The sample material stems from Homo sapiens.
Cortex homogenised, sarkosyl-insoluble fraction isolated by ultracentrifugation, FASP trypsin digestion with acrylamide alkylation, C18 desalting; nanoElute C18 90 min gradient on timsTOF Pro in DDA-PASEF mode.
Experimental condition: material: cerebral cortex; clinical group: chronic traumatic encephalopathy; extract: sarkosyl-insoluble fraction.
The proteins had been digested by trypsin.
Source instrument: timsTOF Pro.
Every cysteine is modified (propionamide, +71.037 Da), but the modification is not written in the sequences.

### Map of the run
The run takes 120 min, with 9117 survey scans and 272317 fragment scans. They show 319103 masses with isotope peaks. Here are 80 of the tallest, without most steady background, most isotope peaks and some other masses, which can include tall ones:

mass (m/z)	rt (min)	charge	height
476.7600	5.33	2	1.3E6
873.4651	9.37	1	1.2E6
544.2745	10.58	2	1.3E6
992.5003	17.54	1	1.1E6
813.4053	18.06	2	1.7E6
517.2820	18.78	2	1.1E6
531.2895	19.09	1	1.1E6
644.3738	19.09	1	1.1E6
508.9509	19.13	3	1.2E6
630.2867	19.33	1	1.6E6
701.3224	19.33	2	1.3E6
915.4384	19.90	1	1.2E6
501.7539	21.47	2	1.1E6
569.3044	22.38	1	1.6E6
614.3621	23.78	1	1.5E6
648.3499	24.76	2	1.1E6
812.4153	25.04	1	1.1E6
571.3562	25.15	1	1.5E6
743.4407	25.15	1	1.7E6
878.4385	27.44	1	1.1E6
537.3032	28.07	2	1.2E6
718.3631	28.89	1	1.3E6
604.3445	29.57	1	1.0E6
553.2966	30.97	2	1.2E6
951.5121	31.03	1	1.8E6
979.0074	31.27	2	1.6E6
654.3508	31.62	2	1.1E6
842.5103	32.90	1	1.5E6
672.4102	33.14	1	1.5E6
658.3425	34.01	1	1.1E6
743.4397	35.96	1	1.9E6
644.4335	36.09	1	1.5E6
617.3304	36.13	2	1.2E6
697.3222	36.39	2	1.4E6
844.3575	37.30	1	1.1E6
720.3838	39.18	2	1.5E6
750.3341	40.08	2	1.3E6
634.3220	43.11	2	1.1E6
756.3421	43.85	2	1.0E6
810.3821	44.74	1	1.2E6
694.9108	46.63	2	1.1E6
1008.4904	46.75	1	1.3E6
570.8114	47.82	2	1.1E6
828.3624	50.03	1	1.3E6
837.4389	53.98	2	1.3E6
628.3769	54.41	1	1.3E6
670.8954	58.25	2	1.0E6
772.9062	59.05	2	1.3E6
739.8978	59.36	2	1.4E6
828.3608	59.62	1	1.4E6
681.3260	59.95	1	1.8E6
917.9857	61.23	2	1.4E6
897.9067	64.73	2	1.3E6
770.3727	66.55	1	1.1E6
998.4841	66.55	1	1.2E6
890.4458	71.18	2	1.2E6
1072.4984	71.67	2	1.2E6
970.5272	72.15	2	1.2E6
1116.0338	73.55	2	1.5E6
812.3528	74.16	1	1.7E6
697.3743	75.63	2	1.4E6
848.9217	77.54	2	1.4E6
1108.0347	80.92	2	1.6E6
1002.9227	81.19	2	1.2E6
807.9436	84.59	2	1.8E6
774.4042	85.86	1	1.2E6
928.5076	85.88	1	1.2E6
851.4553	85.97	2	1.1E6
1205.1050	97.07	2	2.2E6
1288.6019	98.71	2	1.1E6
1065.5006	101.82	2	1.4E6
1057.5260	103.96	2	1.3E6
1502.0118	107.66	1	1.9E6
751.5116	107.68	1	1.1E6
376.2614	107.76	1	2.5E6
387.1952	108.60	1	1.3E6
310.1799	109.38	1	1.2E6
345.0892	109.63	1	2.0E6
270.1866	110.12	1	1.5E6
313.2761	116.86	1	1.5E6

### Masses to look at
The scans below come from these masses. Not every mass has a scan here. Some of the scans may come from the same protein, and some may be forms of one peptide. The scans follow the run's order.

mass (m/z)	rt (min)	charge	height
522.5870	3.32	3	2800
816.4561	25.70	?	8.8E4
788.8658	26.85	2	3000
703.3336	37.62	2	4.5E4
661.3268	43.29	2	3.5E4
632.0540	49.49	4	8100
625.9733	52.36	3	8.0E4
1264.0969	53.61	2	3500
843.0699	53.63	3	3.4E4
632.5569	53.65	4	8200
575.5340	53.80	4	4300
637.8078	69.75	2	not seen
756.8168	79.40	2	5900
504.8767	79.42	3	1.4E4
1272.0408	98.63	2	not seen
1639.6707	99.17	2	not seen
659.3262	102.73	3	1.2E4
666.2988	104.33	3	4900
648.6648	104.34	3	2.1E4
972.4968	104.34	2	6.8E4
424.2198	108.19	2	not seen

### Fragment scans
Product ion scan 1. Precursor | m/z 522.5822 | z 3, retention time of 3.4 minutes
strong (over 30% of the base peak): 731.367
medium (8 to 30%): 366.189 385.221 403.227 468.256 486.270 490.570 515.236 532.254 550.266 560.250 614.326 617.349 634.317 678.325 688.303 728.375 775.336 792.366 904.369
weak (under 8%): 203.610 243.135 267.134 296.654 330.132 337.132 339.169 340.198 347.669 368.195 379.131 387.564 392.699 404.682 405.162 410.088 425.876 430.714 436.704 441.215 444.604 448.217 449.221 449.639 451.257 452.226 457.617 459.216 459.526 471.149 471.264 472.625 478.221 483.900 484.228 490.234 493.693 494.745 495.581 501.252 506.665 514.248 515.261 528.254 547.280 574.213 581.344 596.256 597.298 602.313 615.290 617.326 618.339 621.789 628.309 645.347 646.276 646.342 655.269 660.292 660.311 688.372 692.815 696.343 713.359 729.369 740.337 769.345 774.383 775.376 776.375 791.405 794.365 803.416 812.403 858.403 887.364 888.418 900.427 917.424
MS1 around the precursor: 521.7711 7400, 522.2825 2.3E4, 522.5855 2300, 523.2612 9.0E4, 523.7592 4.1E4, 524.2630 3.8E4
Fragment assignments:
403.227 → y3
550.266 → y4
678.325 → y5
792.366 → y6
385.221 → b3
532.254 → b4
645.347 → b5
774.383 → b6
888.418 → b7
486.270 → y4-CH4SO
614.326 → y5-CH4SO
660.311 → y5-H2O
728.375 → y6-CH4SO
775.336 → y6-NH3
904.369 → y7-NH3
368.195 → b3-NH3
468.256 → b4-CH4SO
514.248 → b4-H2O
515.236 → b4-NH3
581.344 → b5-CH4SO
628.309 → b5-NH3
617.349 → a5
501.252 → p-CH4SO+++
Possible sequences: {"KQQM(+15.99)LENQM(+15.99)EVR": "99%"}

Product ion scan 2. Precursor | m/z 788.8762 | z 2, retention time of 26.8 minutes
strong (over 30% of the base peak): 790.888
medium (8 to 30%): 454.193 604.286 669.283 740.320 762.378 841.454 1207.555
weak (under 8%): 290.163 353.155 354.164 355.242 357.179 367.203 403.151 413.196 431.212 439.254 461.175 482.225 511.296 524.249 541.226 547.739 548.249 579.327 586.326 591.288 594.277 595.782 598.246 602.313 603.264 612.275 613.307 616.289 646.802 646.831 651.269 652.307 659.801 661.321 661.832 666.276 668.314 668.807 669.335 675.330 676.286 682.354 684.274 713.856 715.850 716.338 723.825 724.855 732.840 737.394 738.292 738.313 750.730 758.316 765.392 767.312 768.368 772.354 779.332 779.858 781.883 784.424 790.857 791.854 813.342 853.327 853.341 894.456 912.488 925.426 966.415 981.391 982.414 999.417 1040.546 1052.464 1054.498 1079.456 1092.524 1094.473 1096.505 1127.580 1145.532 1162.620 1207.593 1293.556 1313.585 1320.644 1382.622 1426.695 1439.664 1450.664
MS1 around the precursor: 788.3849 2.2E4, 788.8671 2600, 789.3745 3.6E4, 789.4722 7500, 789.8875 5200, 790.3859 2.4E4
Fragment assignments:
367.203 → y3
482.225 → y4
684.274 → y6
925.426 → y8
1382.622 → y12
1439.664 → y13
524.249 → b5
652.307 → b6
765.392 → b7
548.249 → b10++
666.276 → y6-H2O
290.163 → b3-H2O
737.394 → a7
779.858 → p-H2O++
Possible sequences: {"HGLESQIQSDDYGK": "70%"}

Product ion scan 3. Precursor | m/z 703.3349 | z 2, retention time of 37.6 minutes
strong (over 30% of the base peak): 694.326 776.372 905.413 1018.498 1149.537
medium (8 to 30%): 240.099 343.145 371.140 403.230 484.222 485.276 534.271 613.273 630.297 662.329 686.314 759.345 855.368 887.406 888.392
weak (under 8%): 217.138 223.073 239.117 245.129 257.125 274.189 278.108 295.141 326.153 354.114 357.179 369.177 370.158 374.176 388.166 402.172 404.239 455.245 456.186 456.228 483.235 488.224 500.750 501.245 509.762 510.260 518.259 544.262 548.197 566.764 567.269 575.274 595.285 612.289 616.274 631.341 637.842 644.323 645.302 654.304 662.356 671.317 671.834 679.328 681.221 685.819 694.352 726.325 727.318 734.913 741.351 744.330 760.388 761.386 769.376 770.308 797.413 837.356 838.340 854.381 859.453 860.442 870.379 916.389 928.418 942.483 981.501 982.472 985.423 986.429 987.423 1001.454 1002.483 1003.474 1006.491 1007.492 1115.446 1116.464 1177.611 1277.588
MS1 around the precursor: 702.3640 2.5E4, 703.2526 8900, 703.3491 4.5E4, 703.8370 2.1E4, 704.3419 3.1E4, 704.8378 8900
Fragment assignments:
274.189 → y2
403.230 → y3
534.271 → y4
662.329 → y5
776.372 → y6
905.413 → y7
1018.498 → y8
509.762 → y8++
1149.537 → y9
575.274 → y9++
1277.588 → y10
257.125 → b2
388.166 → b3
501.245 → b4
630.297 → b5
744.330 → b6
644.323 → y5-H2O
645.302 → y5-NH3
759.345 → y6-NH3
887.406 → y7-H2O
888.392 → y7-NH3
500.750 → y8-H2O++
566.764 → y9-NH3++
239.117 → b2-H2O
240.099 → b2-NH3
370.158 → b3-H2O
371.140 → b3-NH3
483.235 → b4-H2O
484.222 → b4-NH3
612.289 → b5-H2O
613.273 → b5-NH3
726.325 → b6-H2O
727.318 → b6-NH3
854.381 → b7-H2O
855.368 → b7-NH3
985.423 → b8-H2O
1115.446 → b9-NH3
694.326 → p-H2O++
357.179 → int. LEN
374.176 → int. MLE
510.260 → y8++ isotope
567.269 → y9-NH3++ isotope
986.429 → b8-H2O isotope
Possible sequences: {"QQMLENQMEVR": "99%"}

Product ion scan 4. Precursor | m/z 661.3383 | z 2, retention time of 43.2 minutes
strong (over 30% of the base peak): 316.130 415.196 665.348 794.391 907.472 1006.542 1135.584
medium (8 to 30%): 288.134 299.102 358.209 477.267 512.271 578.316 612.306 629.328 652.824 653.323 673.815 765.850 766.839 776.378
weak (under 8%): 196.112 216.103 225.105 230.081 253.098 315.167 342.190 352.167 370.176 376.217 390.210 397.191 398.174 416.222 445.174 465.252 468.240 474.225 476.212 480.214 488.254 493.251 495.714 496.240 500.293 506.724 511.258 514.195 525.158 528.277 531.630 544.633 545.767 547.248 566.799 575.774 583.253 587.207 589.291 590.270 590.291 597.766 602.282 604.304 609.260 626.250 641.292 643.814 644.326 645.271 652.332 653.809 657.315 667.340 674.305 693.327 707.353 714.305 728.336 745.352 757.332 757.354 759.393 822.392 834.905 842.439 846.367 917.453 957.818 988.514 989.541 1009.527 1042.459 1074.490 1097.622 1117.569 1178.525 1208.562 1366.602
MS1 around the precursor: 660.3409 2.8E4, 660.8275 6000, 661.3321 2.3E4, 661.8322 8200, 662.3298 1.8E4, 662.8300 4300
Fragment assignments:
376.217 → y3
477.267 → y4
578.316 → y5
665.348 → y6
794.391 → y7
907.472 → y8
1006.542 → y9
1135.584 → y10
316.130 → b2
415.196 → b3
528.277 → b4
657.315 → b5
1074.490 → b9
358.209 → y3-H2O
776.378 → y7-H2O
988.514 → y9-H2O
1117.569 → y10-H2O
397.191 → b3-H2O
288.134 → a2
629.328 → a5
652.332 → p-H2O++
652.824 → p-NH3++
653.323 → p-NH3++ isotope
Possible sequences: {"WEVLESTTQTK": "99%"}

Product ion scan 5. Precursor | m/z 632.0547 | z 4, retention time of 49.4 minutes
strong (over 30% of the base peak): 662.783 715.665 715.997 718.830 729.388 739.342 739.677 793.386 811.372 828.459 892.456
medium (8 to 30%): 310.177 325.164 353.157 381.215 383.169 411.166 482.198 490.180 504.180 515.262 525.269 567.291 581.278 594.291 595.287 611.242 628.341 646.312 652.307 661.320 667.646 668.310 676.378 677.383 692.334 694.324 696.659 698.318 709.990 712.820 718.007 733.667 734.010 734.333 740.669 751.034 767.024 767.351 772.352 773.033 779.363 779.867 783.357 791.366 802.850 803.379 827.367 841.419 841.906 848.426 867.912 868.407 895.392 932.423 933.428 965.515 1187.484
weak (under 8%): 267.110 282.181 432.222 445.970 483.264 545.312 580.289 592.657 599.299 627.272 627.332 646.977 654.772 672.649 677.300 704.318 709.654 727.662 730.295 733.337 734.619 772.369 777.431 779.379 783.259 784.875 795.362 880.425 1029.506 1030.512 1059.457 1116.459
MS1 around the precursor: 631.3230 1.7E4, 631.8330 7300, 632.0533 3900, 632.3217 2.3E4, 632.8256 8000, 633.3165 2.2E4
Fragment assignments:
432.222 → y3
545.312 → y4
692.334 → y5
793.386 → y6
892.456 → y7
1029.506 → y8
515.262 → y8++
661.320 → y10++
718.830 → y11++
811.372 → y13++
867.912 → y14++
932.423 → y15++
667.646 → y16+++
696.659 → y17+++
715.665 → y18+++
739.342 → y19+++
772.369 → y20+++
310.177 → b3
381.215 → b4
525.269 → b6
791.366 → b8
628.341 → y5-CH4SO
729.388 → y6-CH4SO
828.459 → y7-CH4SO
965.515 → y8-CH4SO
483.264 → y8-CH4SO++
652.307 → y10-H2O++
802.850 → y13-NH3++
282.181 → a3
353.157 → int. AGSH
411.166 → int. GSHE
715.997 → y18+++ isotope
739.677 → y19+++ isotope
868.407 → y14++ isotope
1030.512 → y8 isotope
Possible sequences: {"(-18.01)-EVVAGSHELGQDYEHVTM(+15.99)LQER": "65%"}

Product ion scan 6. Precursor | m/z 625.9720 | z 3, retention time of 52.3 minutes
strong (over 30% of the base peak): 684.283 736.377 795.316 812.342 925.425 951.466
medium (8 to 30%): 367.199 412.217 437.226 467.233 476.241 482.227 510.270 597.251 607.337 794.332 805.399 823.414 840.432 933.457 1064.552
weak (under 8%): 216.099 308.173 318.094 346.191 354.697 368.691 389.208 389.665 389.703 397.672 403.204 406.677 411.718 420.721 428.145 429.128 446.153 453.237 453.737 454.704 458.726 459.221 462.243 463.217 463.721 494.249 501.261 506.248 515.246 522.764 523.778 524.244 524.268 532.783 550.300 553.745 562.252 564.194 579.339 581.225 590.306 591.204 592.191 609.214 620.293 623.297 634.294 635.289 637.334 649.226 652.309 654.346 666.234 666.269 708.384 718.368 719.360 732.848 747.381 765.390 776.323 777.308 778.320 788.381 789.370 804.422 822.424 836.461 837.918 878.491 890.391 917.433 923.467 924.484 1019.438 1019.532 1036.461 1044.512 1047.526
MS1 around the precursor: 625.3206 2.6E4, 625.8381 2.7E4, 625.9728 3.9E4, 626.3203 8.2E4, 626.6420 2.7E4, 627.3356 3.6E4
Fragment assignments:
367.199 → y3
482.227 → y4
597.251 → y5
684.283 → y6
812.342 → y7
406.677 → y7++
925.425 → y8
463.217 → y8++
635.289 → y11++
437.226 → b3
494.249 → b4
607.337 → b5
736.377 → b6
368.691 → b6++
823.414 → b7
412.217 → b7++
951.466 → b8
476.241 → b8++
1064.552 → b9
532.783 → b9++
666.269 → y6-H2O
794.332 → y7-H2O
795.316 → y7-NH3
397.672 → y7-H2O++
454.704 → y8-NH3++
1036.461 → y9-NH3
562.252 → y10-NH3++
718.368 → b6-H2O
805.399 → b7-H2O
403.204 → b7-H2O++
933.457 → b8-H2O
467.233 → b8-H2O++
1047.526 → b9-NH3
523.778 → b9-H2O++
524.268 → b9-NH3++
579.339 → a5
708.384 → a6
620.293 → p-NH3+++
216.099 → int. SQ
308.173 → int. LHG
318.094 → int. SDD
446.153 → int. QSDD
Possible sequences: {"WLHGLESQIQSDDYGK": "99%"}

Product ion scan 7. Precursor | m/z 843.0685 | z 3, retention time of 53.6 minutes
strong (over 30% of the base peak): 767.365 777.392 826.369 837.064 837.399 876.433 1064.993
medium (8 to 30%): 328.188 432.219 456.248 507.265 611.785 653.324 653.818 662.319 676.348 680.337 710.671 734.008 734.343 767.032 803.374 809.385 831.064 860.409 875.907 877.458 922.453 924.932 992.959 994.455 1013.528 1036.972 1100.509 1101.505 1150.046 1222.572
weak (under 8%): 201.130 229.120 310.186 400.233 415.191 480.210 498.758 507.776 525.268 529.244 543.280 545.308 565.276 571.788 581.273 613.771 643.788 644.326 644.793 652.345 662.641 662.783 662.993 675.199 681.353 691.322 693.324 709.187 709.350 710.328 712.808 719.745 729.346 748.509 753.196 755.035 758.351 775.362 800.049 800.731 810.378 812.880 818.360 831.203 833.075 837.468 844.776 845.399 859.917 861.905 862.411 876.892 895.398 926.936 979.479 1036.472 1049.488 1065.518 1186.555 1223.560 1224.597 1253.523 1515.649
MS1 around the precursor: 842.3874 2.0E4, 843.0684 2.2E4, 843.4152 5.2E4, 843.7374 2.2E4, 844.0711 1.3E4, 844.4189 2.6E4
Fragment assignments:
432.219 → y3
545.308 → y4
676.348 → y5
777.392 → y6
1013.528 → y8
507.265 → y8++
571.788 → y9++
653.324 → y10++
803.374 → y13++
859.917 → y14++
992.959 → y16++
1036.472 → y17++
1064.993 → y18++
1100.509 → y19++
734.008 → y19+++
1150.046 → y20++
767.032 → y20+++
229.120 → b2
328.188 → b3
456.248 → b5
543.280 → b6
680.337 → b7
809.385 → b8
922.453 → b9
979.479 → b10
1222.572 → b12
611.785 → b12++
693.324 → b13++
826.369 → b15++
875.907 → b16++
415.191 → y3-NH3
498.758 → y8-NH3++
644.793 → y10-NH3++
525.268 → b6-H2O
662.319 → b7-H2O
652.345 → a7
837.064 → p-H2O+++
837.399 → p-NH3+++
529.244 → int. YEHV
734.343 → y19+++ isotope
Possible sequences: {"EVVAGSHELGQDYEHVTMLQER": "99%"}

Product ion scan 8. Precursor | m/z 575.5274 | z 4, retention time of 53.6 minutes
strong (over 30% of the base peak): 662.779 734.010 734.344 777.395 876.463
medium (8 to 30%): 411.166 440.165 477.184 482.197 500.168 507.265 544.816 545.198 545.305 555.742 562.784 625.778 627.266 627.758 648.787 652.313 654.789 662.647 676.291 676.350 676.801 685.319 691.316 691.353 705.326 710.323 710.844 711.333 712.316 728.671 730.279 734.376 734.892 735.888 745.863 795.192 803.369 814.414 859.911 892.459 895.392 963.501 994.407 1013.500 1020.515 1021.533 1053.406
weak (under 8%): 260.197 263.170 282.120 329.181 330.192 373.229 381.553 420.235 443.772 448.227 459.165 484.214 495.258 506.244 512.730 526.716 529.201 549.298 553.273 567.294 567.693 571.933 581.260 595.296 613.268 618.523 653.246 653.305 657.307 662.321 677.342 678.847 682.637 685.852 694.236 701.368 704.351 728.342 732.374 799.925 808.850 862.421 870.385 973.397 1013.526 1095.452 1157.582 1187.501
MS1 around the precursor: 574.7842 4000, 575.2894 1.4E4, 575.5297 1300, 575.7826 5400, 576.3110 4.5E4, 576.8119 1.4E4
Relative to scan 7, this peptide measures about 228.10 Da lighter. Shared peaks include scan 7's y4, y5, y6, y8, y8++, y13++, y14++ and y19+++. Shifted by that mass, divided by the ion's charge: scan 7's b15++ to 712.316 (b13++ here).
Fragment assignments:
545.305 → y4
676.350 → y5
777.395 → y6
876.463 → y7
1013.526 → y8
507.265 → y8++
653.305 → y10++
710.844 → y11++
803.369 → y13++
859.911 → y14++
662.321 → y16+++
691.316 → y17+++
710.323 → y18+++
734.010 → y19+++
581.260 → b6
712.316 → b13++
562.784 → y9-H2O++
862.421 → b9-NH3
553.273 → a6
282.120 → int. GSH
411.166 → int. GSHE
545.198 → int. DYEH
734.344 → y19+++ isotope
Possible sequences: {"VAGSHELGQDYEHVTMLQER": "99%"}

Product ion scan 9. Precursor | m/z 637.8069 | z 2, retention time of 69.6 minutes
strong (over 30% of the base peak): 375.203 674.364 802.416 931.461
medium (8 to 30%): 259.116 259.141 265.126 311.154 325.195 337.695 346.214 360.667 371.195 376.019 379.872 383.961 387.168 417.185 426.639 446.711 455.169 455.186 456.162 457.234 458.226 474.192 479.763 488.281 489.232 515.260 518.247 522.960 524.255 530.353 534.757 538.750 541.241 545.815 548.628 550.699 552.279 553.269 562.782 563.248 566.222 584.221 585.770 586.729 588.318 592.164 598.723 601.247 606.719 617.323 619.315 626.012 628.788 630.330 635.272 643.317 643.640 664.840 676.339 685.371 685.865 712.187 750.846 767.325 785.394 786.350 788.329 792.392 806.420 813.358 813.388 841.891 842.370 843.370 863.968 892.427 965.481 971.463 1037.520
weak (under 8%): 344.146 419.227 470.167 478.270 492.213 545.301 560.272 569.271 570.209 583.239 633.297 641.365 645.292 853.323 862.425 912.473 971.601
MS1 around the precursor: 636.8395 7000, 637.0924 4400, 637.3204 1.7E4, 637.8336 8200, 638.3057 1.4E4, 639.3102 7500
Fragment assignments:
375.203 → y3
488.281 → y4
674.364 → y5
802.416 → y6
931.461 → y7
344.146 → b3
601.247 → b5
971.463 → b8
785.394 → y6-NH3
457.234 → y7-H2O++
455.169 → b4-H2O
583.239 → b5-H2O
584.221 → b5-NH3
628.788 → p-H2O++
371.195 → int. LEQ
Possible sequences: {"DDLEQWIAER": "99%"}

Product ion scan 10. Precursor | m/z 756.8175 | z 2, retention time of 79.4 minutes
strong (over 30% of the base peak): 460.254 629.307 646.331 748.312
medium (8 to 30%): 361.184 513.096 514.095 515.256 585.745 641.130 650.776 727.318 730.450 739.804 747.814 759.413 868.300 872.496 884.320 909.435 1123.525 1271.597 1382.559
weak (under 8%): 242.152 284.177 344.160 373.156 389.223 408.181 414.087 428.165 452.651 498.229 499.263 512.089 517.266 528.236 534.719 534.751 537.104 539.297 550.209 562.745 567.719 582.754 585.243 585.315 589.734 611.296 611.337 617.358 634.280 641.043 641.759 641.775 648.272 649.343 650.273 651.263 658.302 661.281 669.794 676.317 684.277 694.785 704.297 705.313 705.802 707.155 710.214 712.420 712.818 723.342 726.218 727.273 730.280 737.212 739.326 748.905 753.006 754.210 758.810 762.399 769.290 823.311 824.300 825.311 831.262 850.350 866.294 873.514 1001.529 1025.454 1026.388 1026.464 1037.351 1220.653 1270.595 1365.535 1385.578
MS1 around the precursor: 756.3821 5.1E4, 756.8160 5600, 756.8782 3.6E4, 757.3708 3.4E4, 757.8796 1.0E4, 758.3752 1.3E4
Fragment assignments:
361.184 → y3
460.254 → y4
646.331 → y5
759.413 → y6
872.496 → y7
1001.529 → y8
512.089 → b4
641.130 → b5
754.210 → b6
344.160 → y3-NH3
629.307 → y5-NH3
726.218 → a6
747.814 → p-H2O++
748.312 → p-NH3++
Possible sequences: {"DVEDEILWVGER with an iron(III) ion in place of three protons (+52.911 Da); the site is not settled": "90%"}

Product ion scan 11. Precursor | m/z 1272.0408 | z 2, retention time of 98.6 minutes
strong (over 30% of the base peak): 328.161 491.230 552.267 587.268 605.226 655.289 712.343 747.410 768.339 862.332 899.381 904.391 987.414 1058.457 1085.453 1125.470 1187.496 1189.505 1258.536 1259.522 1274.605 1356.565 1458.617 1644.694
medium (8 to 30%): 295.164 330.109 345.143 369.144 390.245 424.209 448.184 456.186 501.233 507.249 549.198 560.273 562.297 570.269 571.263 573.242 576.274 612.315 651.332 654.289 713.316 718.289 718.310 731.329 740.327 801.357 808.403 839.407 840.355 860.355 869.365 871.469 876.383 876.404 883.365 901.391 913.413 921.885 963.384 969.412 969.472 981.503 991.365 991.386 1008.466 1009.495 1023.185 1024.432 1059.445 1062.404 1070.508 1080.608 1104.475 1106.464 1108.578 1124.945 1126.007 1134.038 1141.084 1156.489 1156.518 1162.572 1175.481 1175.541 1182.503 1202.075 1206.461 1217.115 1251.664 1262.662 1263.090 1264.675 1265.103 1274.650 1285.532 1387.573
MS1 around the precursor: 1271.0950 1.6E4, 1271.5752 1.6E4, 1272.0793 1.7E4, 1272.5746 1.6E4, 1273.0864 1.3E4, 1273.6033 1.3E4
Fragment assignments:
295.164 → y2
424.209 → y3
552.267 → y4
768.339 → y6
899.381 → y7
1085.453 → y8
1156.489 → y9
1285.532 → y10
1356.565 → y11
328.161 → b3
491.230 → b4
654.289 → b5
801.357 → b6
987.414 → b8
1058.457 → b9
1187.496 → b10
1258.536 → b11
1387.573 → b12
1458.617 → b13
1644.694 → b14
969.412 → b8-H2O
Possible sequences: {"AQQYYFDAAEAEAWMSEQELY": "99%"}

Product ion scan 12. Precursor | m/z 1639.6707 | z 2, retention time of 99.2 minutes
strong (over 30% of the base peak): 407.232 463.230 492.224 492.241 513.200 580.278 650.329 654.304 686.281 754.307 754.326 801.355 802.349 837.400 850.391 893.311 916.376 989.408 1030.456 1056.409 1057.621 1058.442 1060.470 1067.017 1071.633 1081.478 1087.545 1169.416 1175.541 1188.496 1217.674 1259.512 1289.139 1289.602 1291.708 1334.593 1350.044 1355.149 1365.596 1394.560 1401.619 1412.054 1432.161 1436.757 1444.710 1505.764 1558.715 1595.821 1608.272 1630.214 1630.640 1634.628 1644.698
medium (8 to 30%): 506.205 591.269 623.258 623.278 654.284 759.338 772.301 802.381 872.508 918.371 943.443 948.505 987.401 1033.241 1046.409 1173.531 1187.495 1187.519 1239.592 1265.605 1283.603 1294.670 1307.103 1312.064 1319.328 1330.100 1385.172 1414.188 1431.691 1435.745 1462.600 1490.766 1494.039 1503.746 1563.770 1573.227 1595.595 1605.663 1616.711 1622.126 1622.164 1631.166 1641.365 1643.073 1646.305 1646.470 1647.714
Against scan 11, the neutral mass is about 735.26 Da heavier. Recurring here: scan 11's b5, b6, b8, b9, b10 and b14.
Fragment assignments:
492.224 → y4
623.278 → y5
754.307 → y6
1030.456 → y8
1394.560 → y23++
654.284 → b5
801.355 → b6
916.376 → b7
987.401 → b8
1058.442 → b9
1187.495 → b10
1644.698 → b14
1630.640 → p-H2O++
1631.166 → p-NH3++
Possible sequences: {"AQQYYFDAAEAEAWMSEQELYMMSEEK": "90%"}

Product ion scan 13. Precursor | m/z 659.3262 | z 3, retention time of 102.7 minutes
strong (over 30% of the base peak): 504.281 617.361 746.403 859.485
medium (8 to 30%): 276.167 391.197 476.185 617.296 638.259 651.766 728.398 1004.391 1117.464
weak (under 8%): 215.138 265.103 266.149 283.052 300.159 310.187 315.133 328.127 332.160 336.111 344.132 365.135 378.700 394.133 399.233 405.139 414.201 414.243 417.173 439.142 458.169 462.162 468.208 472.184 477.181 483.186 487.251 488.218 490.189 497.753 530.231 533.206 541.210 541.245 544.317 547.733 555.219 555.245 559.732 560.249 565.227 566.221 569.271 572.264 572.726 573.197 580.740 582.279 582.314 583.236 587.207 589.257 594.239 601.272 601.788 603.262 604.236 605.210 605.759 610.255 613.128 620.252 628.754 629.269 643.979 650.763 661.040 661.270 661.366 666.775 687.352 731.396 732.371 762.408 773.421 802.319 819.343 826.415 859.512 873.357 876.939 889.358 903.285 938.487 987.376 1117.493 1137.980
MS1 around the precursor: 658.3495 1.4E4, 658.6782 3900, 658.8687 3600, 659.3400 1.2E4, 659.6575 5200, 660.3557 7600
Fragment assignments:
276.167 → y2
391.197 → y3
504.281 → y4
617.361 → y5
746.403 → y6
859.485 → y7
889.358 → b8
1004.391 → b9
1117.493 → b10
487.251 → y4-NH3
728.398 → y6-H2O
583.236 → b6-NH3
987.376 → b9-NH3
405.139 → int. W(+31.99)AD
414.201 → int. GLNE
Possible sequences: {"DGLNEAW(+31.99)ADLLELIDTR": "85%"}

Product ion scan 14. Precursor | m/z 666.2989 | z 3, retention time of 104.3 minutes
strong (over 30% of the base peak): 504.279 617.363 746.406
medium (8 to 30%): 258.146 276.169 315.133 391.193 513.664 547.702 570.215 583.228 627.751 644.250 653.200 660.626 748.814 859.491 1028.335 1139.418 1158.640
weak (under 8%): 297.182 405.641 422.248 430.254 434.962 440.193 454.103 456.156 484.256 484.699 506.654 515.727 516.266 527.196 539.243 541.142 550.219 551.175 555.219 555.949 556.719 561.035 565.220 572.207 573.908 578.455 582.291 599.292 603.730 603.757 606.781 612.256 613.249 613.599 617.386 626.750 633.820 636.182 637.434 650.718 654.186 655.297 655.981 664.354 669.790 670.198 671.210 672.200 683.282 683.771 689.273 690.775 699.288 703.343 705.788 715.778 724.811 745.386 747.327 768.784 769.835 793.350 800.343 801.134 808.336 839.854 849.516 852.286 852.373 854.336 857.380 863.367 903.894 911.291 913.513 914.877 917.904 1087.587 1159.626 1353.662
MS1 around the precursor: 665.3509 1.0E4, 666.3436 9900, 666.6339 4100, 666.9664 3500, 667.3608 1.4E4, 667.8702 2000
Fragment assignments:
276.169 → y2
391.193 → y3
504.279 → y4
617.363 → y5
746.406 → y6
859.491 → y7
857.380 → b8
258.146 → a3
660.626 → p-NH3+++
315.133 → int. NEA
Possible sequences: {"DGLNEAWADLLELIDTR with an iron(III) ion in place of three protons (+52.911 Da) (unlocalised)": "40%"}

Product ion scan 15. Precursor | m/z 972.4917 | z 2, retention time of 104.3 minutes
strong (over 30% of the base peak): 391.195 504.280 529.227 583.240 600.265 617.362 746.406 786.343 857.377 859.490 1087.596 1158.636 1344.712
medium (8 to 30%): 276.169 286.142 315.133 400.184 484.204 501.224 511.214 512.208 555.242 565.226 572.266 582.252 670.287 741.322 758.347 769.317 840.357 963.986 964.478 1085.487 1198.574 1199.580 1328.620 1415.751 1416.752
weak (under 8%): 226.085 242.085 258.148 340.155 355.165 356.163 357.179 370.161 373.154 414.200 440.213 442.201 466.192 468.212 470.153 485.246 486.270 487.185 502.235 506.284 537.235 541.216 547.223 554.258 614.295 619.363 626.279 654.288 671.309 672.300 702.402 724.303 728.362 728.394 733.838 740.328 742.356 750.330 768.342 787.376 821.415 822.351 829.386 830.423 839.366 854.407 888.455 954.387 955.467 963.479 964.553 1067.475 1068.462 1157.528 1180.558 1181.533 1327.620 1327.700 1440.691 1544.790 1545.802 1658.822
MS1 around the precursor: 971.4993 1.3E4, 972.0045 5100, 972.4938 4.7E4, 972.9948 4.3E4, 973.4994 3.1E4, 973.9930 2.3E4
Compared with scan 13, this peptide measures about 31.99 Da lighter. The peaks in common include scan 13's y2, y3, y4, y5, y6 and y7. Moved by the same mass: scan 13's b8 to 857.377, b10 to 1085.487.
Fragment assignments:
276.169 → y2
391.195 → y3
504.280 → y4
617.362 → y5
746.406 → y6
859.490 → y7
1087.596 → y9
1158.636 → y10
1344.712 → y11
1415.751 → y12
1544.790 → y13
1658.822 → y14
286.142 → b3
400.184 → b4
529.227 → b5
600.265 → b6
786.343 → b7
857.377 → b8
1085.487 → b10
1198.574 → b11
1327.620 → b12
1440.691 → b13
486.270 → y4-H2O
728.394 → y6-H2O
1327.700 → y11-NH3
821.415 → y14-NH3++
511.214 → b5-H2O
512.208 → b5-NH3
582.252 → b6-H2O
583.240 → b6-NH3
768.342 → b7-H2O
769.317 → b7-NH3
839.366 → b8-H2O
840.357 → b8-NH3
954.387 → b9-H2O
1067.475 → b10-H2O
1068.462 → b10-NH3
1180.558 → b11-H2O
1181.533 → b11-NH3
258.148 → a3
572.266 → a6
758.347 → a7
829.386 → a8
963.479 → p-H2O++
963.986 → p-NH3++
357.179 → int. LNE
373.154 → int. WAD
414.200 → int. GLNE
1199.580 → b11 isotope
1416.752 → y12 isotope
1545.802 → y13 isotope
Possible sequences: {"DGLNEAWADLLELIDTR": "99%"}

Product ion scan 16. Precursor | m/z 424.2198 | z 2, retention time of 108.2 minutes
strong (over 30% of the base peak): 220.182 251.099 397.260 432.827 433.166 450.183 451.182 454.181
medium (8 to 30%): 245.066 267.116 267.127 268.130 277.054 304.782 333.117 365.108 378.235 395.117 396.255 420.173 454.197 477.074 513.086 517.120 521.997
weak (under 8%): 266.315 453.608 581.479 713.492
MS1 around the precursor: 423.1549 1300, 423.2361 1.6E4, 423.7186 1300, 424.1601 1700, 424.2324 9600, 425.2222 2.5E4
Fragment assignments: -
Possible sequences: no confident match

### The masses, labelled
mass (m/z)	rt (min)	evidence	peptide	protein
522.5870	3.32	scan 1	KQQM(+15.99)LENQM(+15.99)EVR	SPTBN1
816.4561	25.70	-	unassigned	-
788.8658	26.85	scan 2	HGLESQIQSDDYGK (uncertain)	SPTBN1, if the peptide is right
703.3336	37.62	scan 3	QQMLENQMEVR	SPTBN1
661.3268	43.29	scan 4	WEVLESTTQTK	SPTBN1
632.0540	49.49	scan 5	(-18.01)-EVVAGSHELGQDYEHVTM(+15.99)LQER (uncertain)	SPTBN1, if the peptide is right
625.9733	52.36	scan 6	WLHGLESQIQSDDYGK	SPTBN1
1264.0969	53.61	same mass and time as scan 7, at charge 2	EVVAGSHELGQDYEHVTMLQER	SPTBN1
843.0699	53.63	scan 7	EVVAGSHELGQDYEHVTMLQER	SPTBN1
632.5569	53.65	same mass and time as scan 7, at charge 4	EVVAGSHELGQDYEHVTMLQER	SPTBN1
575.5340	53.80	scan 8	VAGSHELGQDYEHVTMLQER	SPTBN1
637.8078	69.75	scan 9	DDLEQWIAER	SPTBN1
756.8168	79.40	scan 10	DVEDEILWVGER + an iron(III) ion in place of three protons (+52.911 Da) (site open)	SPTBN1
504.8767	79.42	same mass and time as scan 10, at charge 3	DVEDEILWVGER, carrying an iron(III) ion in place of three protons (+52.911 Da) at an undetermined site	SPTBN1
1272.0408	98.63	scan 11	AQQYYFDAAEAEAWMSEQELY	SPTBN1
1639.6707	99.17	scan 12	AQQYYFDAAEAEAWMSEQELYMMSEEK	SPTBN1
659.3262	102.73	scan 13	DGLNEAW(+31.99)ADLLELIDTR	SPTBN1
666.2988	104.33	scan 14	DGLNEAWADLLELIDTR with an iron(III) ion in place of three protons (+52.911 Da) (unlocalised) (only a guess)	SPTBN1, if the peptide is right
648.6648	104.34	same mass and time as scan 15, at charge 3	DGLNEAWADLLELIDTR	SPTBN1
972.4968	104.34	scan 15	DGLNEAWADLLELIDTR	SPTBN1
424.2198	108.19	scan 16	unassigned	-

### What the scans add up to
- Scans 1, 3, 4, 6, 7, 8, 9, 10, 11, 12, 13 and 15: 11 peptides of Spectrin beta chain, non-erythrocytic 1 (SPTBN1, Q01082). These scans cover residues 1362-1372, 1395-1410, 1421-1432, 1493-1504, 1594-1620, 1708-1739 and 1781-1797 of its 2364 residues. Scans 2, 5 and 14 may belong here too.